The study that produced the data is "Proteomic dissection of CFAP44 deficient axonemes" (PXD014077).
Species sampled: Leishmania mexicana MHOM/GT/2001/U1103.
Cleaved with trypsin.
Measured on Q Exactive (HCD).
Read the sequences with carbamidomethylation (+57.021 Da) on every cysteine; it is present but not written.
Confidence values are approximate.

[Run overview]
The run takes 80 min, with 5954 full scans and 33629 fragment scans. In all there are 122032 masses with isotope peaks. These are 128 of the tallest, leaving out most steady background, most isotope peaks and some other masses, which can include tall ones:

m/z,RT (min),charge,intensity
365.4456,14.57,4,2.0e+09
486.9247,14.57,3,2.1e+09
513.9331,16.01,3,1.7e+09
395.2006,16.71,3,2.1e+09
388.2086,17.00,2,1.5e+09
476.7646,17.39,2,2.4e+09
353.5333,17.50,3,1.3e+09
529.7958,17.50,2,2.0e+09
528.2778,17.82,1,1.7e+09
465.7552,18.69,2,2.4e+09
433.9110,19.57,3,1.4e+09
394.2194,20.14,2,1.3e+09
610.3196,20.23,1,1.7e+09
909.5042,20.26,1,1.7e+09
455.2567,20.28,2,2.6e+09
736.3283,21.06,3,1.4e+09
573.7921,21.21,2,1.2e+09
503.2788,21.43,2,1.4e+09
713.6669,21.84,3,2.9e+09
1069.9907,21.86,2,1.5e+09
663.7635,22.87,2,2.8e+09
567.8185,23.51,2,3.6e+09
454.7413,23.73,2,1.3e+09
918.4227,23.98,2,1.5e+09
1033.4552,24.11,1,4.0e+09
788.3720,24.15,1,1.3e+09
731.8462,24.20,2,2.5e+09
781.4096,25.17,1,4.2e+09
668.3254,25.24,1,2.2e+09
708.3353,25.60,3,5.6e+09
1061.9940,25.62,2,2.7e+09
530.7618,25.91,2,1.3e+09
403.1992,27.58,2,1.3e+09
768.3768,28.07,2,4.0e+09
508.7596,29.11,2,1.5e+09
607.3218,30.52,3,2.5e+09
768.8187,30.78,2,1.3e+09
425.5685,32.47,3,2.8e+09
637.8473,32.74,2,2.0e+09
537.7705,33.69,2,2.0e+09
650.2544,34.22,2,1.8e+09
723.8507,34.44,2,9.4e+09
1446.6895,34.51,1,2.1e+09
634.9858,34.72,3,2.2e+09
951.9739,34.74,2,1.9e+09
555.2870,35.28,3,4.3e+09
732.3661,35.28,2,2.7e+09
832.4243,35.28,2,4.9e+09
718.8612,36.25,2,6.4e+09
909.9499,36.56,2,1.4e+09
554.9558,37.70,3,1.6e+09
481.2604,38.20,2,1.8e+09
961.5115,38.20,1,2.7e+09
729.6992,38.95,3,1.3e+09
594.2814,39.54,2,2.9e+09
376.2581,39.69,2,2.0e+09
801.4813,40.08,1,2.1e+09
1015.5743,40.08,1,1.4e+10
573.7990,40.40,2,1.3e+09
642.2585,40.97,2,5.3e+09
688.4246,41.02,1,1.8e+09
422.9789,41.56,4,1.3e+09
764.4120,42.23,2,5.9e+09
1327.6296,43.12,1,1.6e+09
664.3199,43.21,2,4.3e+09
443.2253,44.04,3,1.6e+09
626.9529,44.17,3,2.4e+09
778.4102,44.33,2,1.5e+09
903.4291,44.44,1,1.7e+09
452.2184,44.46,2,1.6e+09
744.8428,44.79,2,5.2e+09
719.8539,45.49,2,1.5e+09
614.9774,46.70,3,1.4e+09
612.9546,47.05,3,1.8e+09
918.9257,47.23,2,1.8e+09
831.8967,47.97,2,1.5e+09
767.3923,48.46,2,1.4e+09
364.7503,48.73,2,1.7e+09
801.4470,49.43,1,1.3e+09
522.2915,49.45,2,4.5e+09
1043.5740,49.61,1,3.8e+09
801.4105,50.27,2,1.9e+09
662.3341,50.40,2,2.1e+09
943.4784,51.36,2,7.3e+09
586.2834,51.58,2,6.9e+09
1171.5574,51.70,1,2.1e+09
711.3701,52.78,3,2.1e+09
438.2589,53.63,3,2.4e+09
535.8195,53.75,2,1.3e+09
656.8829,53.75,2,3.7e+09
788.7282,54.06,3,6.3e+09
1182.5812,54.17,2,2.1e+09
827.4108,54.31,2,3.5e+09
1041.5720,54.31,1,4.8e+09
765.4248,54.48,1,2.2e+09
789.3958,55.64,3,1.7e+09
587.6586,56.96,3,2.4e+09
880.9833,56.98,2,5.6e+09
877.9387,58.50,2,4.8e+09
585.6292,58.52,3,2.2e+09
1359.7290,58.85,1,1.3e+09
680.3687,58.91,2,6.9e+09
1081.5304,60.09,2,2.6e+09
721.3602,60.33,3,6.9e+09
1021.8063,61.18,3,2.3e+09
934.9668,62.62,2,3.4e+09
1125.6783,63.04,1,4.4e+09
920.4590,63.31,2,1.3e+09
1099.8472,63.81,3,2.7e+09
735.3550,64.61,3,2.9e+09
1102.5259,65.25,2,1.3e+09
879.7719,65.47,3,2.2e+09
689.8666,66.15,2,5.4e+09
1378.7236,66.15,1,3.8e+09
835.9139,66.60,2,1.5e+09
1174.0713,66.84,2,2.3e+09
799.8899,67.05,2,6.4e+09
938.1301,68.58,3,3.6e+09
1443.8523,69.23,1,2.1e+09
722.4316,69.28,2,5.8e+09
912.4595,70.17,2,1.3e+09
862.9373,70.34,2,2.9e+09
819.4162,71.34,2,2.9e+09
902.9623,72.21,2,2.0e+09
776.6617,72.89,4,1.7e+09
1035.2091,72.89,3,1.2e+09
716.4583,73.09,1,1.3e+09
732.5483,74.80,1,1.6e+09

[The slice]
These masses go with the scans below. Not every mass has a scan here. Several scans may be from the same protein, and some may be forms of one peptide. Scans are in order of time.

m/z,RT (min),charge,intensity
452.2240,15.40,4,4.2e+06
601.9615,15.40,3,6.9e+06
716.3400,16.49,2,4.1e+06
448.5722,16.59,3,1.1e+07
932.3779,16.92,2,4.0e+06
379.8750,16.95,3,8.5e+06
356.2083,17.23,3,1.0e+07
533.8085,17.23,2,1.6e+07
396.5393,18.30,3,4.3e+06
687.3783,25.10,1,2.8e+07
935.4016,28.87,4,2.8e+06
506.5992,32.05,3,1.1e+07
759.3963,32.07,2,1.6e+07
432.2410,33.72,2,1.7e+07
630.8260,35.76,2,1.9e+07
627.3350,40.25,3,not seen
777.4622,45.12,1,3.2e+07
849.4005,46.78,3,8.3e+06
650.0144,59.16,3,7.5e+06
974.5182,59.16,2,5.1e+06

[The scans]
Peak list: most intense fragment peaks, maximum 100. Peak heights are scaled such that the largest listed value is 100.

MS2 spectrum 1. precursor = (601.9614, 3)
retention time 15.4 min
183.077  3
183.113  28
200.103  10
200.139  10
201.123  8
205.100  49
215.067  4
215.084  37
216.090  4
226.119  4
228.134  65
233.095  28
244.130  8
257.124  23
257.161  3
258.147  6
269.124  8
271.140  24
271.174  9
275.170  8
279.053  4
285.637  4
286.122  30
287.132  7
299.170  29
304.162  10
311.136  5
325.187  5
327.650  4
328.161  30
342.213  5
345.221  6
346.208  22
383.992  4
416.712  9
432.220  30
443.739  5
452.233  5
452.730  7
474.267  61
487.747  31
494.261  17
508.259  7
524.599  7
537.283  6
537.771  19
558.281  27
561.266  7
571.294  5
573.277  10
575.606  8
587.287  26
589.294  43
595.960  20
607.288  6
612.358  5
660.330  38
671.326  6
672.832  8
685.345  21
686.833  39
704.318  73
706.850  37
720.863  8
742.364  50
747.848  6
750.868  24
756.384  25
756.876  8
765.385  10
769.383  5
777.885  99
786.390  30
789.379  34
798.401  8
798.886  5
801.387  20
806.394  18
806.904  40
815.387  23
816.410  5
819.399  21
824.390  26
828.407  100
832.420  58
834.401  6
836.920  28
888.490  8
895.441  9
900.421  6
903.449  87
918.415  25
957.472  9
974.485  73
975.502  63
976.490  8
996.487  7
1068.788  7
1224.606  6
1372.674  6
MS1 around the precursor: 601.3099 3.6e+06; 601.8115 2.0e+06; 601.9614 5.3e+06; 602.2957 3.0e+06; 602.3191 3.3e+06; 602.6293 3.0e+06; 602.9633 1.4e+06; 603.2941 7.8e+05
Potential peptides:
1. MTAAAQRREEVEQER: confident
Peak identities: 828.407 y14-NH3++, 777.885 y13-NH3++, 742.364 b13-NH3++, 205.100 a2, 686.833 b12++, 660.330 y5, 215.084 b2-H2O, 706.850 y11-NH3++, 789.379 y6, 786.390 y13++, 286.122 b3-H2O, 432.220 y3, 233.095 b2, 836.920 y14++, 558.281 y14+++, 918.415 y7, 271.140 int. AAQ, 750.868 b13++, 815.387 b14++, 595.960 precursor-H2O+++, 537.771 y8++, 806.394 b14-H2O++, 304.162 y2, 244.130 int. TAA, 561.266 y4, 524.599 y13+++, 508.259 b9++, 287.132 y2-NH3, 900.421 y7-H2O, 671.326 y10-NH3++, 607.288 y9-NH3++, 1372.674 b12, 571.294 int. RREE, 443.739 b8++, 226.119 int. TAA-H2O, 216.090 b2-H2O iso1
Apparently also in the isolation window: GAVAAKDDAVER (2+, m/z 601.31): 228.134 b3, 299.170 b4, 474.267 y4, 589.294 y5, 704.318 y6, 832.420 y7, 903.449 y8, 974.485 y9

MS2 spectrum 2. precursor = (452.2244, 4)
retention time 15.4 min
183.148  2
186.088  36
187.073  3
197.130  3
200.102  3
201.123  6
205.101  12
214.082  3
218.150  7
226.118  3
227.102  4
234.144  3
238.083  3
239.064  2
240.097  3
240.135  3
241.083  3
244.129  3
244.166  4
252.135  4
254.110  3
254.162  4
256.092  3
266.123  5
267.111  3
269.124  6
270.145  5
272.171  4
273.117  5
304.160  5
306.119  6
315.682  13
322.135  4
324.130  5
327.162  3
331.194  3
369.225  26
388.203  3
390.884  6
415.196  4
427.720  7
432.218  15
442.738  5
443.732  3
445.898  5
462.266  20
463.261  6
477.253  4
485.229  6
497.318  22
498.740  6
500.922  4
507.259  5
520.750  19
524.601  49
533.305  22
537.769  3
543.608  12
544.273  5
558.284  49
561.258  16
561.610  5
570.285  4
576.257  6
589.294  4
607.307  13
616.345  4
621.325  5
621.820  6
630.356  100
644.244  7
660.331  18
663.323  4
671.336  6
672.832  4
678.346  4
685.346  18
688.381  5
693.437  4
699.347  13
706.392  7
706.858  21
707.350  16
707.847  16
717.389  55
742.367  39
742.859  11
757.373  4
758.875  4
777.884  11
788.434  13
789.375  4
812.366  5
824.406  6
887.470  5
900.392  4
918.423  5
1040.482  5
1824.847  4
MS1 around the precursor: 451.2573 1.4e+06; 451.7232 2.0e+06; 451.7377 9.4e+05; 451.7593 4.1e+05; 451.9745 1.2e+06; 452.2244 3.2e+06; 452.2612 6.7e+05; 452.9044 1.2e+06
Potential peptides:
1. MTAAAQRREEVEQER as its M+2 isotope: fairly confident
Peak identities: 524.601 y13+++, 558.284 y14+++, 742.367 y12-NH3++, 706.858 y11-NH3++, 660.331 y5, 561.258 y4, 432.218 y3, 607.307 y9-NH3++, 205.101 a2, 777.884 y13-NH3++, 671.336 y10-NH3++, 918.423 y7, 304.160 y2, 789.375 y6, 900.392 y7-H2O, 415.196 y3-NH3, 500.922 b13+++, 226.118 int. TAA-H2O, 537.769 y8++, 443.732 b8++, 244.129 int. TAA

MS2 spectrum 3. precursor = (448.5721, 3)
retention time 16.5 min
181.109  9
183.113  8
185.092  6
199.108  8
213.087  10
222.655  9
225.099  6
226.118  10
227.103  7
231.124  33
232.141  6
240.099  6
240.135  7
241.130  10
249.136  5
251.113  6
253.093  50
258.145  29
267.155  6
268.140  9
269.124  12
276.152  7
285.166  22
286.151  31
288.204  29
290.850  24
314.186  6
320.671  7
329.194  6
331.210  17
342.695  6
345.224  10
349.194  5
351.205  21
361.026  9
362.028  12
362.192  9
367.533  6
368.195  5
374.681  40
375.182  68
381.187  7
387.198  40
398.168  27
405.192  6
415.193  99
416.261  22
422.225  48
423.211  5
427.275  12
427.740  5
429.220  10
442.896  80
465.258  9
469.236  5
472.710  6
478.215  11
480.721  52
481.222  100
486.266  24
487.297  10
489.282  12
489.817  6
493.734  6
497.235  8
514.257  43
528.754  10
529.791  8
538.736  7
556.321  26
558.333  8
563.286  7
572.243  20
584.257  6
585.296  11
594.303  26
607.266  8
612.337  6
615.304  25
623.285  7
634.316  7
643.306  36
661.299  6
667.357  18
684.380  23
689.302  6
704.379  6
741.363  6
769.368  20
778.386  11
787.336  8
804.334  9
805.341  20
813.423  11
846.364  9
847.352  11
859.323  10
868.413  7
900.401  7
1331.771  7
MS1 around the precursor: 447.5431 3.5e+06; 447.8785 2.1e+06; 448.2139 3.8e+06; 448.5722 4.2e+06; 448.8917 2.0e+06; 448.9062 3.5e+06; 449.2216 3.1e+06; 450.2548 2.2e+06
Potential peptides:
1. REEVEQERLR: confident
Peak identities: 415.193 b3, 442.896 precursor-NH3+++, 514.257 b4, 387.198 a3, 643.306 b5, 286.151 b2, 288.204 y2, 398.168 b3-NH3, 594.303 y9++, 556.321 y4-NH3, 615.304 a5, 486.266 a4, 684.380 y5-NH3, 351.205 y5++, 269.124 b2-NH3, 427.275 y3-NH3, 585.296 b9++, 813.423 y6-NH3, 528.754 b8++, 268.140 b2-H2O, 222.655 y3++, 465.258 y7++, 529.791 y8++, 497.235 b4-NH3, 900.401 b7, 342.695 y5-NH3++

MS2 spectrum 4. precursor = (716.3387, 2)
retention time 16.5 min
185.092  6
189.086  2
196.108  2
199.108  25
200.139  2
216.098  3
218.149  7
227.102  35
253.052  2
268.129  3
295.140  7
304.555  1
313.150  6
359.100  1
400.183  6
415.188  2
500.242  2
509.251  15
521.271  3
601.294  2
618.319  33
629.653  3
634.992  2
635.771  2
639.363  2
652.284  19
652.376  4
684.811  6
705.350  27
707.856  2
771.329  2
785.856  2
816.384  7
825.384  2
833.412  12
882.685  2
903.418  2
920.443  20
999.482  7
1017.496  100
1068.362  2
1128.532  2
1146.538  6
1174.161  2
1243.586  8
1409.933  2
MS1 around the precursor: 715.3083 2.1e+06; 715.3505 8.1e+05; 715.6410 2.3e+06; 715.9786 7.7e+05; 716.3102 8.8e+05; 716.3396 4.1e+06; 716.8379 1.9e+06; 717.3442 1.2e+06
Potential peptides:
1. TSPEPSQSPSASTR: confident
Peak identities: 1017.496 y10, 227.102 int. PE, 618.319 y6, 705.350 y7, 199.108 int. PE-CO, 920.443 y9, 509.251 y10++, 833.412 y8, 1243.586 y12, 999.482 y10-H2O, 295.140 int. PSQ-H2O, 816.384 y8-NH3, 313.150 int. PSQ, 185.092 int. SP, 400.183 int. PSQS, 1146.538 y11, 268.129 b3-H2O, 216.098 int. SQ, 521.271 y5, 1128.532 y11-H2O, 903.418 y9-NH3, 500.242 y10-H2O++, 601.294 y6-NH3, 415.188 b4, 189.086 b2

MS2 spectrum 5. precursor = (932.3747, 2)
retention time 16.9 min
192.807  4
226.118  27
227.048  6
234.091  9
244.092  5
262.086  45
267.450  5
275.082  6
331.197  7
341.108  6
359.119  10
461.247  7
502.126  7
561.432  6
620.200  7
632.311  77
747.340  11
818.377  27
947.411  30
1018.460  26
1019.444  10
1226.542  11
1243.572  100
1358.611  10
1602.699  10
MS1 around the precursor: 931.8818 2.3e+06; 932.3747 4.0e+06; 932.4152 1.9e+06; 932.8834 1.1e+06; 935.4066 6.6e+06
Potential peptides:
1. TCNEDPQAEADGNGTQR as its M+1 isotope: tentative
2. TCN[Deamidated]EDPQAEADGNGTQR: tentative
Peak identities under the best match: 1243.572 y12, 632.311 y6, 262.086 b2, 947.411 y9, 818.377 y8, 226.118 int. PQ, 1018.460 y10, 747.340 y7, 1226.542 y12-NH3, 359.119 int. NED, 1358.611 y13, 234.091 a2, 620.200 b5, 461.247 y4, 341.108 int. NED-H2O, 275.082 int. CN, 244.092 int. NE

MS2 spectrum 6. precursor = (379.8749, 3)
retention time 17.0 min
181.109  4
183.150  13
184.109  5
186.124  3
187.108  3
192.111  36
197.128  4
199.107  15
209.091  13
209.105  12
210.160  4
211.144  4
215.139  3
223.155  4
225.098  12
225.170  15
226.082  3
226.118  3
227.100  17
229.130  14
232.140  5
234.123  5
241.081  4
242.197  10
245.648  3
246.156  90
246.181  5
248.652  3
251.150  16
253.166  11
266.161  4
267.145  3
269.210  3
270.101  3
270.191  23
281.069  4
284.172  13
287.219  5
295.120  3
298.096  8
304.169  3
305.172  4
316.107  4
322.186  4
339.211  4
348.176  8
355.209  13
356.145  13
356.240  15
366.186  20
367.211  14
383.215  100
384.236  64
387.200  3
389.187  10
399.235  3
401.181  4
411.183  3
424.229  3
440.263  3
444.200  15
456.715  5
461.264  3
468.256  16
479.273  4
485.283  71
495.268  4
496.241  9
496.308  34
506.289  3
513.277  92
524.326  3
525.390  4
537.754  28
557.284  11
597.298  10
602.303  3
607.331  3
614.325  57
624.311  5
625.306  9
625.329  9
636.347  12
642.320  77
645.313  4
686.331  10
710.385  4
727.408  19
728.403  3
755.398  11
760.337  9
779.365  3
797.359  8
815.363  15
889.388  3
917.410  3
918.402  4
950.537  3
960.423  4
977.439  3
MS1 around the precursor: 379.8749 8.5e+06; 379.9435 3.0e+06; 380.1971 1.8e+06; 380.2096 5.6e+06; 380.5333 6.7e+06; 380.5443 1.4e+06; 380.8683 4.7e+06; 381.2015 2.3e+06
Potential peptides:
1. RLNEELHAR: confident
Peak identities: 383.215 y3, 513.277 b4, 246.156 y2, 642.320 b5, 485.283 a4, 384.236 b3, 614.325 a5, 192.111 y3++, 270.191 b2, 366.186 y3-NH3, 727.408 a6, 251.150 int. LH, 356.240 a3, 367.211 b3-NH3, 229.130 y2-NH3, 209.105 int. HA, 755.398 b6, 253.166 b2-NH3, 242.197 a2, 624.311 b5-H2O, 184.109 b3-NH3++, 479.273 y4-NH3, 495.268 b4-H2O, 181.109 int. HA-CO, 223.155 int. LH-CO, 322.186 int. LHA, 607.331 y5-H2O, 304.169 y5-H2O++, 248.652 y4++

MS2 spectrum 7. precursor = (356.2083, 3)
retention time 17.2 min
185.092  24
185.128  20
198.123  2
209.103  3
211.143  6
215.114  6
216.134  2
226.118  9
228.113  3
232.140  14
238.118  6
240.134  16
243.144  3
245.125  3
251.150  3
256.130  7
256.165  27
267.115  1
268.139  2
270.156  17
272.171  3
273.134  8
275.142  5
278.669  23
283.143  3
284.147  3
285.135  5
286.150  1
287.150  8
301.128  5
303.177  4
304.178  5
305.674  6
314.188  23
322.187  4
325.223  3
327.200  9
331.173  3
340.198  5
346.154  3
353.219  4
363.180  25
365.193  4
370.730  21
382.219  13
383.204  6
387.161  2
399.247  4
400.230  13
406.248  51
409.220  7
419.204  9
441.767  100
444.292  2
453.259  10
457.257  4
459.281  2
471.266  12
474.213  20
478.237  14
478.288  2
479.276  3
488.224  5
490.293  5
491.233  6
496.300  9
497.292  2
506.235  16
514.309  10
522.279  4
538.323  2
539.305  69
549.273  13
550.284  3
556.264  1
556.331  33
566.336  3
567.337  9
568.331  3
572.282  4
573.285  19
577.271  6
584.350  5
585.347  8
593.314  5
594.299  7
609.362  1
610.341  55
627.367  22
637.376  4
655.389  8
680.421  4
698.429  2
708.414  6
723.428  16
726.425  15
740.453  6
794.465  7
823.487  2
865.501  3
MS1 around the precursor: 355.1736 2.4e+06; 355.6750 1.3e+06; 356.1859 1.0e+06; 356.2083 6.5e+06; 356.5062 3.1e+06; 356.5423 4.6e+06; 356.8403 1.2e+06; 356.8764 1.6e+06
Potential peptides:
1. SPAAIAPQRR: confident
Peak identities: 441.767 y8++, 539.305 y4-NH3, 610.341 y5-NH3, 406.248 y7++, 556.331 y4, 256.165 int. AAI, 185.092 b2, 314.188 y5++, 278.669 y4++, 627.367 y5, 370.730 y6++, 185.128 int. AI, 270.156 y4-NH3++, 240.134 int. PAA, 723.428 y6-NH3, 382.219 int. PQR, 453.259 int. APQR, 226.118 int. PQ, 327.200 y9+++, 794.465 y7-NH3, 256.130 b3, 305.674 y5-NH3++, 238.118 b3-H2O, 740.453 y6, 490.293 y9++, 353.219 int. PAAI, 865.501 y8-NH3, 198.123 int. PQ-CO, 459.281 y3, 538.323 y4-H2O

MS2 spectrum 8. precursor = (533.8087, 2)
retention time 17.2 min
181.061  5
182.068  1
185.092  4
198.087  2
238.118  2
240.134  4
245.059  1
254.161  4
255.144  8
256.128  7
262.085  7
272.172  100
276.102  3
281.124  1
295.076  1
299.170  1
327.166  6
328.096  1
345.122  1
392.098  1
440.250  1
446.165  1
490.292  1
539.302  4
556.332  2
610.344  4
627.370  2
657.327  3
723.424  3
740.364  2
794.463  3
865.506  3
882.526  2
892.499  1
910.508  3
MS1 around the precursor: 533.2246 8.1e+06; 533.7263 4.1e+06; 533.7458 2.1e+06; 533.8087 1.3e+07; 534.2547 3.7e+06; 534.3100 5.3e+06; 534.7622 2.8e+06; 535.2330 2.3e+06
Same neutral mass as scan 7, at another charge and at about the same time. Shared peaks include that scan's b2, b3, y4, y5 and y9++.
Potential peptides:
1. SPAAIAPQRR: confident
Peak identities: 256.128 b3, 327.166 b4, 610.344 y5-NH3, 185.092 b2, 240.134 int. PAA, 539.302 y4-NH3, 723.424 y6-NH3, 865.506 y8-NH3, 794.463 y7-NH3, 556.332 y4, 882.526 y8, 627.370 y5, 238.118 b3-H2O, 490.292 y9++, 892.499 b9, 299.170 a4, 440.250 b5

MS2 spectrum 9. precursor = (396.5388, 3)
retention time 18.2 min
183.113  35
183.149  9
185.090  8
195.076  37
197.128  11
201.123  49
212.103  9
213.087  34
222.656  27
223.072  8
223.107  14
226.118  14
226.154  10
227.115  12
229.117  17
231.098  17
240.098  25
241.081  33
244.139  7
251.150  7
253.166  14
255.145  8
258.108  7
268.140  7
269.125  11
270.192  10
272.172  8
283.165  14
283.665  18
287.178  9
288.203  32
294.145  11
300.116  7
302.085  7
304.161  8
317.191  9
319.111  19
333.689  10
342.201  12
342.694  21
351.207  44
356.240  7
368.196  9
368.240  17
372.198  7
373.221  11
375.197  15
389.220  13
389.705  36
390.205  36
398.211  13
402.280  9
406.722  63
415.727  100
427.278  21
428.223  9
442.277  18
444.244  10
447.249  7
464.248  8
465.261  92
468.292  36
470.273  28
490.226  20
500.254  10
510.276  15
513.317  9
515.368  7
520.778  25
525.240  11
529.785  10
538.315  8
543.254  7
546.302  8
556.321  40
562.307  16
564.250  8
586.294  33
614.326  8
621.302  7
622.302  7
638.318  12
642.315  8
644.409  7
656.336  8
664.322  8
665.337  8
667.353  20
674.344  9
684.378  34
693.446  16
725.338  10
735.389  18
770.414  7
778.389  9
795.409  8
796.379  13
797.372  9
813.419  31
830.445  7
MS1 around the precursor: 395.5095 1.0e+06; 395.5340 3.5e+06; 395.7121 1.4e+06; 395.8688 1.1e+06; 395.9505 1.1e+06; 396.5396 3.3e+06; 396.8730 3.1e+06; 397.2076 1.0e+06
Relative to scan 3, the neutral mass is about 156.10 Da lighter. The peaks in common include that scan's y2, y3++, y5++, y7++ and y8++.
Potential peptides:
1. EEVEQERLR: confident
Peak identities: 415.727 y6++, 465.261 y7++, 406.722 y6-H2O++, 351.207 y5++, 556.321 y4-NH3, 684.378 y5-NH3, 241.081 b2-H2O, 288.203 y2, 813.419 y6-NH3, 222.656 y3++, 520.778 y8-H2O++, 342.694 y5-NH3++, 427.278 y3-NH3, 231.098 a2, 342.201 y5-H2O++, 529.785 y8++, 270.192 y2-H2O, 287.178 y4++, 830.445 y6, 543.254 int. EQER

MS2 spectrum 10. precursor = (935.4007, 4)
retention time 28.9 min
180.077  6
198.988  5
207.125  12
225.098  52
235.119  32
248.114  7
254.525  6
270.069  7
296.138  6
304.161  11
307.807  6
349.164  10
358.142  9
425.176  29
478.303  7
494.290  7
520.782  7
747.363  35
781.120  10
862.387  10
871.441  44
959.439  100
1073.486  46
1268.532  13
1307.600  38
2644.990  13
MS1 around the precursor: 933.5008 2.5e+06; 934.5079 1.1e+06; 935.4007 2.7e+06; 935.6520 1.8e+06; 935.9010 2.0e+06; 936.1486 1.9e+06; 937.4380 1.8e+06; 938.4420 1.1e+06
Potential peptides:
1. HSAEPMEEEEVHHEPVDSTMEPHNPDTAAAEER as its M+1 isotope: fairly confident
Peak identities: 959.439 y9, 225.098 b2, 1073.486 y10, 1307.600 y12, 747.363 y7, 235.119 int. PH, 425.176 b4, 207.125 int. PH-CO, 304.161 y2, 349.164 int. PHN, 862.387 y8, 358.142 int. EPM, 296.138 b3

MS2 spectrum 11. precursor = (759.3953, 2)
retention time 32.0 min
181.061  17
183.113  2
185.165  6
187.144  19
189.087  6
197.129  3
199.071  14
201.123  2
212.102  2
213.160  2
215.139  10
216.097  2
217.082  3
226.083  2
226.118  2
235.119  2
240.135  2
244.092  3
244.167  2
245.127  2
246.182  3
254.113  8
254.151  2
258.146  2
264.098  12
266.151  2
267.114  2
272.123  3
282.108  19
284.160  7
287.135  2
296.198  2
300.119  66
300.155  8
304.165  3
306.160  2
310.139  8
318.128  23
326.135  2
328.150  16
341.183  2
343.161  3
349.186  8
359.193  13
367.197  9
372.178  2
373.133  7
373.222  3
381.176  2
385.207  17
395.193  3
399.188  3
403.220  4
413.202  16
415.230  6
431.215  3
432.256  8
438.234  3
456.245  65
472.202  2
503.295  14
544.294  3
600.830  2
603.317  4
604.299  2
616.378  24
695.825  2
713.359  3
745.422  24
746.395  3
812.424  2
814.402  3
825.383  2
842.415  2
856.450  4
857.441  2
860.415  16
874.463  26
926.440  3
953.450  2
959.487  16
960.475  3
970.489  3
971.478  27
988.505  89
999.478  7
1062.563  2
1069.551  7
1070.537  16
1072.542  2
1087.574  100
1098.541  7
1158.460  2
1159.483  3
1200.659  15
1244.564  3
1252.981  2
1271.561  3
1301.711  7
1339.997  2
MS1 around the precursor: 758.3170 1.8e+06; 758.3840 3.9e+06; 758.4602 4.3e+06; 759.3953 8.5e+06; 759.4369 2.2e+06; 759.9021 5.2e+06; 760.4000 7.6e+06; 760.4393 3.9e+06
Potential peptides:
1. ESTIVNEELAREK: confident
Peak identities: 1087.574 y9, 988.505 y8, 300.119 b3-H2O, 456.245 int. IVNE, 971.478 y8-NH3, 874.463 y7, 616.378 y5, 745.422 y6, 318.128 b3, 187.144 int. TI-CO, 413.202 b4-H2O, 1070.537 y9-NH3, 1200.659 y10, 199.071 b2-H2O, 503.295 y4, 215.139 int. TI, 432.256 y3, 1301.711 y11, 373.133 int. NEE, 1069.551 y9-H2O, 415.230 y3-NH3, 189.087 a2, 185.165 int. IV-CO, 856.450 y7-H2O, 403.220 a4, 431.215 b4, 197.129 int. TI-H2O, 970.489 y8-H2O, 343.161 int. VNE, 244.092 int. NE, 217.082 b2, 544.294 y9++, 472.202 int. VNEE, 258.146 y2-H2O, 857.441 y7-NH3, 213.160 int. IV, 216.097 int. NE-CO, 600.830 y10++, 372.178 int. EEL, 226.083 int. NE-H2O

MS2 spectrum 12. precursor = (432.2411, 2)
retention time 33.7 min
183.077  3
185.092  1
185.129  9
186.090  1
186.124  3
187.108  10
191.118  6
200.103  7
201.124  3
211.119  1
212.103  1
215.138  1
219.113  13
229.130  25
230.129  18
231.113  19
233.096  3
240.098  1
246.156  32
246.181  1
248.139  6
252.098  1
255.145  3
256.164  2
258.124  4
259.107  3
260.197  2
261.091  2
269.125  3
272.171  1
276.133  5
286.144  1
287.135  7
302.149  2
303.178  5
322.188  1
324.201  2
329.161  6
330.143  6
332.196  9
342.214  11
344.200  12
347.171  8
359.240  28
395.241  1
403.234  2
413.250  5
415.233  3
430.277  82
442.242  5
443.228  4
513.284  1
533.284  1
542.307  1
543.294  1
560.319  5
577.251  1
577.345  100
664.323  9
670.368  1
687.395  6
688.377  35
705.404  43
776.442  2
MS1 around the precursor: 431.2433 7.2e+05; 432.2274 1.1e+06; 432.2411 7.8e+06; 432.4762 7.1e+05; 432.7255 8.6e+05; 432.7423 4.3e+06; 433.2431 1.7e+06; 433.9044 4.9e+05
Potential peptides:
1. SAQFALAR: confident
Peak identities: 577.345 y5, 430.277 y4, 705.404 y6, 688.377 y6-NH3, 246.156 y2, 359.240 y3, 229.130 y2-NH3, 219.113 int. FA, 342.214 y3-NH3, 332.196 int. FAL, 185.129 int. AL, 347.171 int. AQF, 200.103 int. AQ, 287.135 b3, 191.118 int. FA-CO, 248.139 int. QF-CO, 276.133 int. QF, 413.250 y4-NH3, 560.319 y5-NH3, 269.125 b3-H2O, 776.442 y7, 403.234 int. FALA, 256.164 int. ALA

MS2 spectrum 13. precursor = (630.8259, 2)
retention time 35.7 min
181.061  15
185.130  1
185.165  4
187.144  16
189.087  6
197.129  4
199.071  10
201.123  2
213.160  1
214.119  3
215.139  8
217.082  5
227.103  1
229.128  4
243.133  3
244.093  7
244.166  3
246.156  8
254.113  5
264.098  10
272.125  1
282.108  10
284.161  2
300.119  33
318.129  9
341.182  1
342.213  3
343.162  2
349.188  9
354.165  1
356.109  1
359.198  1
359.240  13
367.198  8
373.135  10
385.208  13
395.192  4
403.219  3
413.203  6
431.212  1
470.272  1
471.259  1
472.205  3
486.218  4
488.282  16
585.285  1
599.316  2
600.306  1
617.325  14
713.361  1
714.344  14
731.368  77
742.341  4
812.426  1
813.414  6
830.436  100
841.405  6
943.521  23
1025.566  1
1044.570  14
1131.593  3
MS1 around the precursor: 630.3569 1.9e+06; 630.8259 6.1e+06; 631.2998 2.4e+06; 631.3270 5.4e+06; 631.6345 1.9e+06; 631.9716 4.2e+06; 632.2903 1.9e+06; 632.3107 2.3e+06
Against scan 11, this peptide measures about 257.14 Da lighter. The peaks in common include scan 11's b2, b3 and b4. Moved by the same mass: scan 11's y4 to 246.156 (y2 here), y5 to 359.240 (y3 here), y6 to 488.282 (y4 here), y7 to 617.325 (y5 here), y8 to 731.368 (y6 here).
Potential peptides:
1. ESTIVNEELAR: confident
Peak identities: 830.436 y7, 731.368 y6, 300.119 b3-H2O, 943.521 y8, 187.144 int. TI-CO, 488.282 y4, 617.325 y5, 714.344 y6-NH3, 1044.570 y9, 359.240 y3, 199.071 b2-H2O, 373.135 int. NEE, 318.129 b3, 246.156 y2, 215.139 int. TI, 244.093 int. NE, 413.203 b4-H2O, 813.414 y7-NH3, 189.087 a2, 217.082 b2, 197.129 int. TI-H2O, 185.165 int. IV-CO, 486.218 int. NEEL, 229.128 y2-NH3, 1131.593 y10, 342.213 y3-NH3, 403.219 a4, 214.119 int. VN, 243.133 int. EL, 472.205 int. VNEE, 599.316 y5-H2O, 343.162 int. VNE, 713.361 y6-H2O, 213.160 int. IV, 470.272 y4-H2O, 431.212 b4, 812.426 y7-H2O, 471.259 y4-NH3, 185.130 int. LA

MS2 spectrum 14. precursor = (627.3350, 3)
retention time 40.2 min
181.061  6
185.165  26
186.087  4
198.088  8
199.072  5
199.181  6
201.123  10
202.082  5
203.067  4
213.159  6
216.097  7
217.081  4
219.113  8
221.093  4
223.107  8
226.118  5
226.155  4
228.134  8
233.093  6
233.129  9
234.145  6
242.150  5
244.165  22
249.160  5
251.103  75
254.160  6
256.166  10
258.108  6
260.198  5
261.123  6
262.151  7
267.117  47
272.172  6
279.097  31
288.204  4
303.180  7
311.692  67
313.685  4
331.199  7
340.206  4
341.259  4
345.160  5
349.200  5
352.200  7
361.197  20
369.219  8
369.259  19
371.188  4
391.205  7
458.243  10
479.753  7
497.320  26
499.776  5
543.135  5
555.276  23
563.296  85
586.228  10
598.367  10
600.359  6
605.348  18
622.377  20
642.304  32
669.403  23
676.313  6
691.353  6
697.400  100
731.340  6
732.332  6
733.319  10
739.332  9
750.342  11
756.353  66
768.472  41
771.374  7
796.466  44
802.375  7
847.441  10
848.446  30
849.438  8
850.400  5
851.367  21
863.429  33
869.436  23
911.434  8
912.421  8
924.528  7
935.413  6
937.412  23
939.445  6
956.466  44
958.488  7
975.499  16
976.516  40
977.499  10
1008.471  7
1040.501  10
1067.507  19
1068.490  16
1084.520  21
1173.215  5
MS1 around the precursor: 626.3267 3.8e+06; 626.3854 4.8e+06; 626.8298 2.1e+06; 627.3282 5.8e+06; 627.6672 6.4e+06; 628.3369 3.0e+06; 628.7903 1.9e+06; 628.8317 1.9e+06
Potential peptides:
1. RIVQEAVQSINSGHWR: confident
Peak identities: 697.400 b6, 756.353 y6, 796.466 b7, 956.466 y8, 768.472 a7, 642.304 y5, 497.320 b4, 555.276 y4, 869.436 y7, 669.403 a6, 1084.520 y9, 361.197 y2, 1067.507 y9-NH3, 369.259 b3, 739.332 y6-NH3, 924.528 b8, 939.445 y8-NH3, 349.200 b6++, 249.160 b4++, 313.685 b5++

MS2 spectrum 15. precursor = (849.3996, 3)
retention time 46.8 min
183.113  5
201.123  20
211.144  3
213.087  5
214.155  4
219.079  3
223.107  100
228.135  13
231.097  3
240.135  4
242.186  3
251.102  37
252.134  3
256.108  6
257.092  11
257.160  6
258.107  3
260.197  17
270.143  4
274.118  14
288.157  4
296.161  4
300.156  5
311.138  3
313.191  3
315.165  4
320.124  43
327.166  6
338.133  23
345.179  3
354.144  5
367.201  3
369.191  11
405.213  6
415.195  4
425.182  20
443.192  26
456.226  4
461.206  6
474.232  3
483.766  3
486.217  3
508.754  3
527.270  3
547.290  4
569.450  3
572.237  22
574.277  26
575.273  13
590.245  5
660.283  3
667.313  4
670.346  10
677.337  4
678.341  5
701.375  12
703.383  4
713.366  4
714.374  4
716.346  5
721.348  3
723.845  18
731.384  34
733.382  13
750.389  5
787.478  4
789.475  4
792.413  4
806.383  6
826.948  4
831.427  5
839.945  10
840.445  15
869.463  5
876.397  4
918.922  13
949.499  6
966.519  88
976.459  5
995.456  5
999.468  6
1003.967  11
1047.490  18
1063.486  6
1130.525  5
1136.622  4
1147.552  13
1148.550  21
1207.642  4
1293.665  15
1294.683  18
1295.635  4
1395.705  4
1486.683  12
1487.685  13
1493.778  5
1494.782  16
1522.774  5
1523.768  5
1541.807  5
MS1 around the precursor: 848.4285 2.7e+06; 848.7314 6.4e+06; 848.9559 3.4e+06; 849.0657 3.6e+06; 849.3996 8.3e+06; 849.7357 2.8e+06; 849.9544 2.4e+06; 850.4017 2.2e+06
Potential peptides:
1. SYSLSGLSSTDLADMHEQQYRR as its M+2 isotope: fairly confident
Peak identities: 223.107 a2, 320.124 b3-H2O, 251.102 b2, 574.277 y8++, 338.133 b3, 1148.550 y8 iso1, 1047.490 y18++, 723.845 y11++, 733.382 y5-NH3, 918.922 y15++, 1147.552 y8, 1003.967 y17++, 999.468 y7-NH3, 1130.525 y8-NH3, 750.389 y5, 995.456 y17-NH3++, 300.156 int. DLA, 288.157 int. SLS, 667.313 y10++, 270.143 int. SLS-H2O, 345.179 int. SLSG, 508.754 y7++

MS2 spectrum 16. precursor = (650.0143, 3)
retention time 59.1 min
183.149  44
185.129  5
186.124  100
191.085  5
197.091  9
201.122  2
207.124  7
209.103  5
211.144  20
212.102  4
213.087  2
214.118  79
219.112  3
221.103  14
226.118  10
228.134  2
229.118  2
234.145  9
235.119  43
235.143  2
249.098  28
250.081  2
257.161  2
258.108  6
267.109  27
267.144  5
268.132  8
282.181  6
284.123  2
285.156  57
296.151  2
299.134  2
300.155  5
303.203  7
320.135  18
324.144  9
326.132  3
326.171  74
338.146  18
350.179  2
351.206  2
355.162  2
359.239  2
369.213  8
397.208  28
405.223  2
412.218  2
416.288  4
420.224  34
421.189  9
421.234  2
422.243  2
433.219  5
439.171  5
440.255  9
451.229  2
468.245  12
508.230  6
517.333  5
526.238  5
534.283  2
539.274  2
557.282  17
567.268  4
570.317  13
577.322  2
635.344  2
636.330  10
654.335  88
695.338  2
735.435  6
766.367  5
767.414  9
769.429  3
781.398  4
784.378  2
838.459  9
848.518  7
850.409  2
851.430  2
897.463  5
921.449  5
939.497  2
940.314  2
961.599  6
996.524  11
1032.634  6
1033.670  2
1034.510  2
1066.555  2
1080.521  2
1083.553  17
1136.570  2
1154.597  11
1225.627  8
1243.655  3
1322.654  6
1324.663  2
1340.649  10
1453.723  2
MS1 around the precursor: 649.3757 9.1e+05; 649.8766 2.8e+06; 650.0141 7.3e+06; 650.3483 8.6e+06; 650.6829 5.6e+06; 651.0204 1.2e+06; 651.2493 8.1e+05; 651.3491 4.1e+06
Potential peptides:
1. NVALPLDAASGTALPHWSK: confident
Peak identities: 186.124 a2, 654.335 y5, 214.118 b2, 326.171 int. PLD, 285.156 b3, 183.149 int. LP-CO, 235.119 int. PH, 420.224 y3, 397.208 int. PLDA, 211.144 int. LP, 1083.553 y10, 557.282 y4, 468.245 int. PLDAA, 1154.597 y11, 996.524 y9, 1340.649 y13, 636.330 y5-H2O, 767.414 y6, 324.144 int. HW, 838.459 y7, 197.091 b2-NH3, 234.145 y2, 268.132 b3-NH3, 1225.627 y12, 207.124 int. PH-CO, 508.230 int. PHWS, 282.181 int. ALP, 258.108 int. DAA, 1322.654 y13-H2O, 185.129 int. AL, 267.144 b3-H2O, 300.155 int. LDA, 229.118 int. LD, 257.161 a3, 1136.570 y11-H2O, 296.151 int. HW-CO, 534.283 int. LPHW, 939.497 y8, 1453.723 y14, 539.274 y4-H2O, 201.122 int. LD-CO
Apparently also in the isolation window: EHALLAFTLGVK (2+, m/z 649.88): 267.109 b2, 303.203 y3, 338.146 b3, 416.288 y4, 451.229 b4, 517.333 y5, 735.435 y7, 848.518 y8

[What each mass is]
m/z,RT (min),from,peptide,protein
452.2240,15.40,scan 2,MTAAAQRREEVEQER as its M+2 isotope,Uncharacterized protein (E9AMW2)
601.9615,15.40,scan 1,MTAAAQRREEVEQER,Uncharacterized protein (E9AMW2)
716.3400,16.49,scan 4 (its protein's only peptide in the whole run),TSPEPSQSPSASTR,Uncharacterized protein (E9AM26) (rests on one peptide)
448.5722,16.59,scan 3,REEVEQERLR,Uncharacterized protein (E9AMW2)
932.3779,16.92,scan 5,TCNEDPQAEADGNGTQR as its M+1 isotope (uncertain),Uncharacterized protein (E9AMW2)
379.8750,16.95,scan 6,RLNEELHAR,Uncharacterized protein (E9AMW2)
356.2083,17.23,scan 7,SPAAIAPQRR,Uncharacterized protein (E9AMW2)
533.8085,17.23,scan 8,SPAAIAPQRR,Uncharacterized protein (E9AMW2)
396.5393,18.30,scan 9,EEVEQERLR,Uncharacterized protein (E9AMW2)
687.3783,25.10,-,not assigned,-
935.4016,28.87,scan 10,HSAEPMEEEEVHHEPVDSTMEPHNPDTAAAEER as its M+1 isotope,Uncharacterized protein (E9AMW2)
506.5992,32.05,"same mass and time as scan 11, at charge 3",ESTIVNEELAREK,Uncharacterized protein (E9AMW2)
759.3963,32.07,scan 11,ESTIVNEELAREK,Uncharacterized protein (E9AMW2)
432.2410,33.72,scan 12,SAQFALAR,Uncharacterized protein (E9AMW2)
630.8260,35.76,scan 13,ESTIVNEELAR,Uncharacterized protein (E9AMW2)
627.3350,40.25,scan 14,RIVQEAVQSINSGHWR,SEC7 domain-containing protein (E9B354)
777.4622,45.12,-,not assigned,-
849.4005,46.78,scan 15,SYSLSGLSSTDLADMHEQQYRR as its M+2 isotope,Uncharacterized protein (E9AMW2)
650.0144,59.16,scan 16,NVALPLDAASGTALPHWSK,SEC7 domain-containing protein (E9B354)
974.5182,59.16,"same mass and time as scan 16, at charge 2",NVALPLDAASGTALPHWSK,SEC7 domain-containing protein (E9B354)

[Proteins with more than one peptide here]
- Scans 1, 2, 3, 5, 6, 7, 8, 9, 10, 11, 12, 13 and 15: 11 peptides of Uncharacterized protein (LMXM_09_1110, E9AMW2). These scans cover residues 6-38, 121-137, 163-184, 249-269, 277-285, 297-313 and 347-356 of its 456 residues.
- Scans 14 and 16: 2 peptides of SEC7 domain-containing protein (LMXM_31_2750, E9B354). These scans cover residues 980-998 and 1017-1032 of its 1524 residues.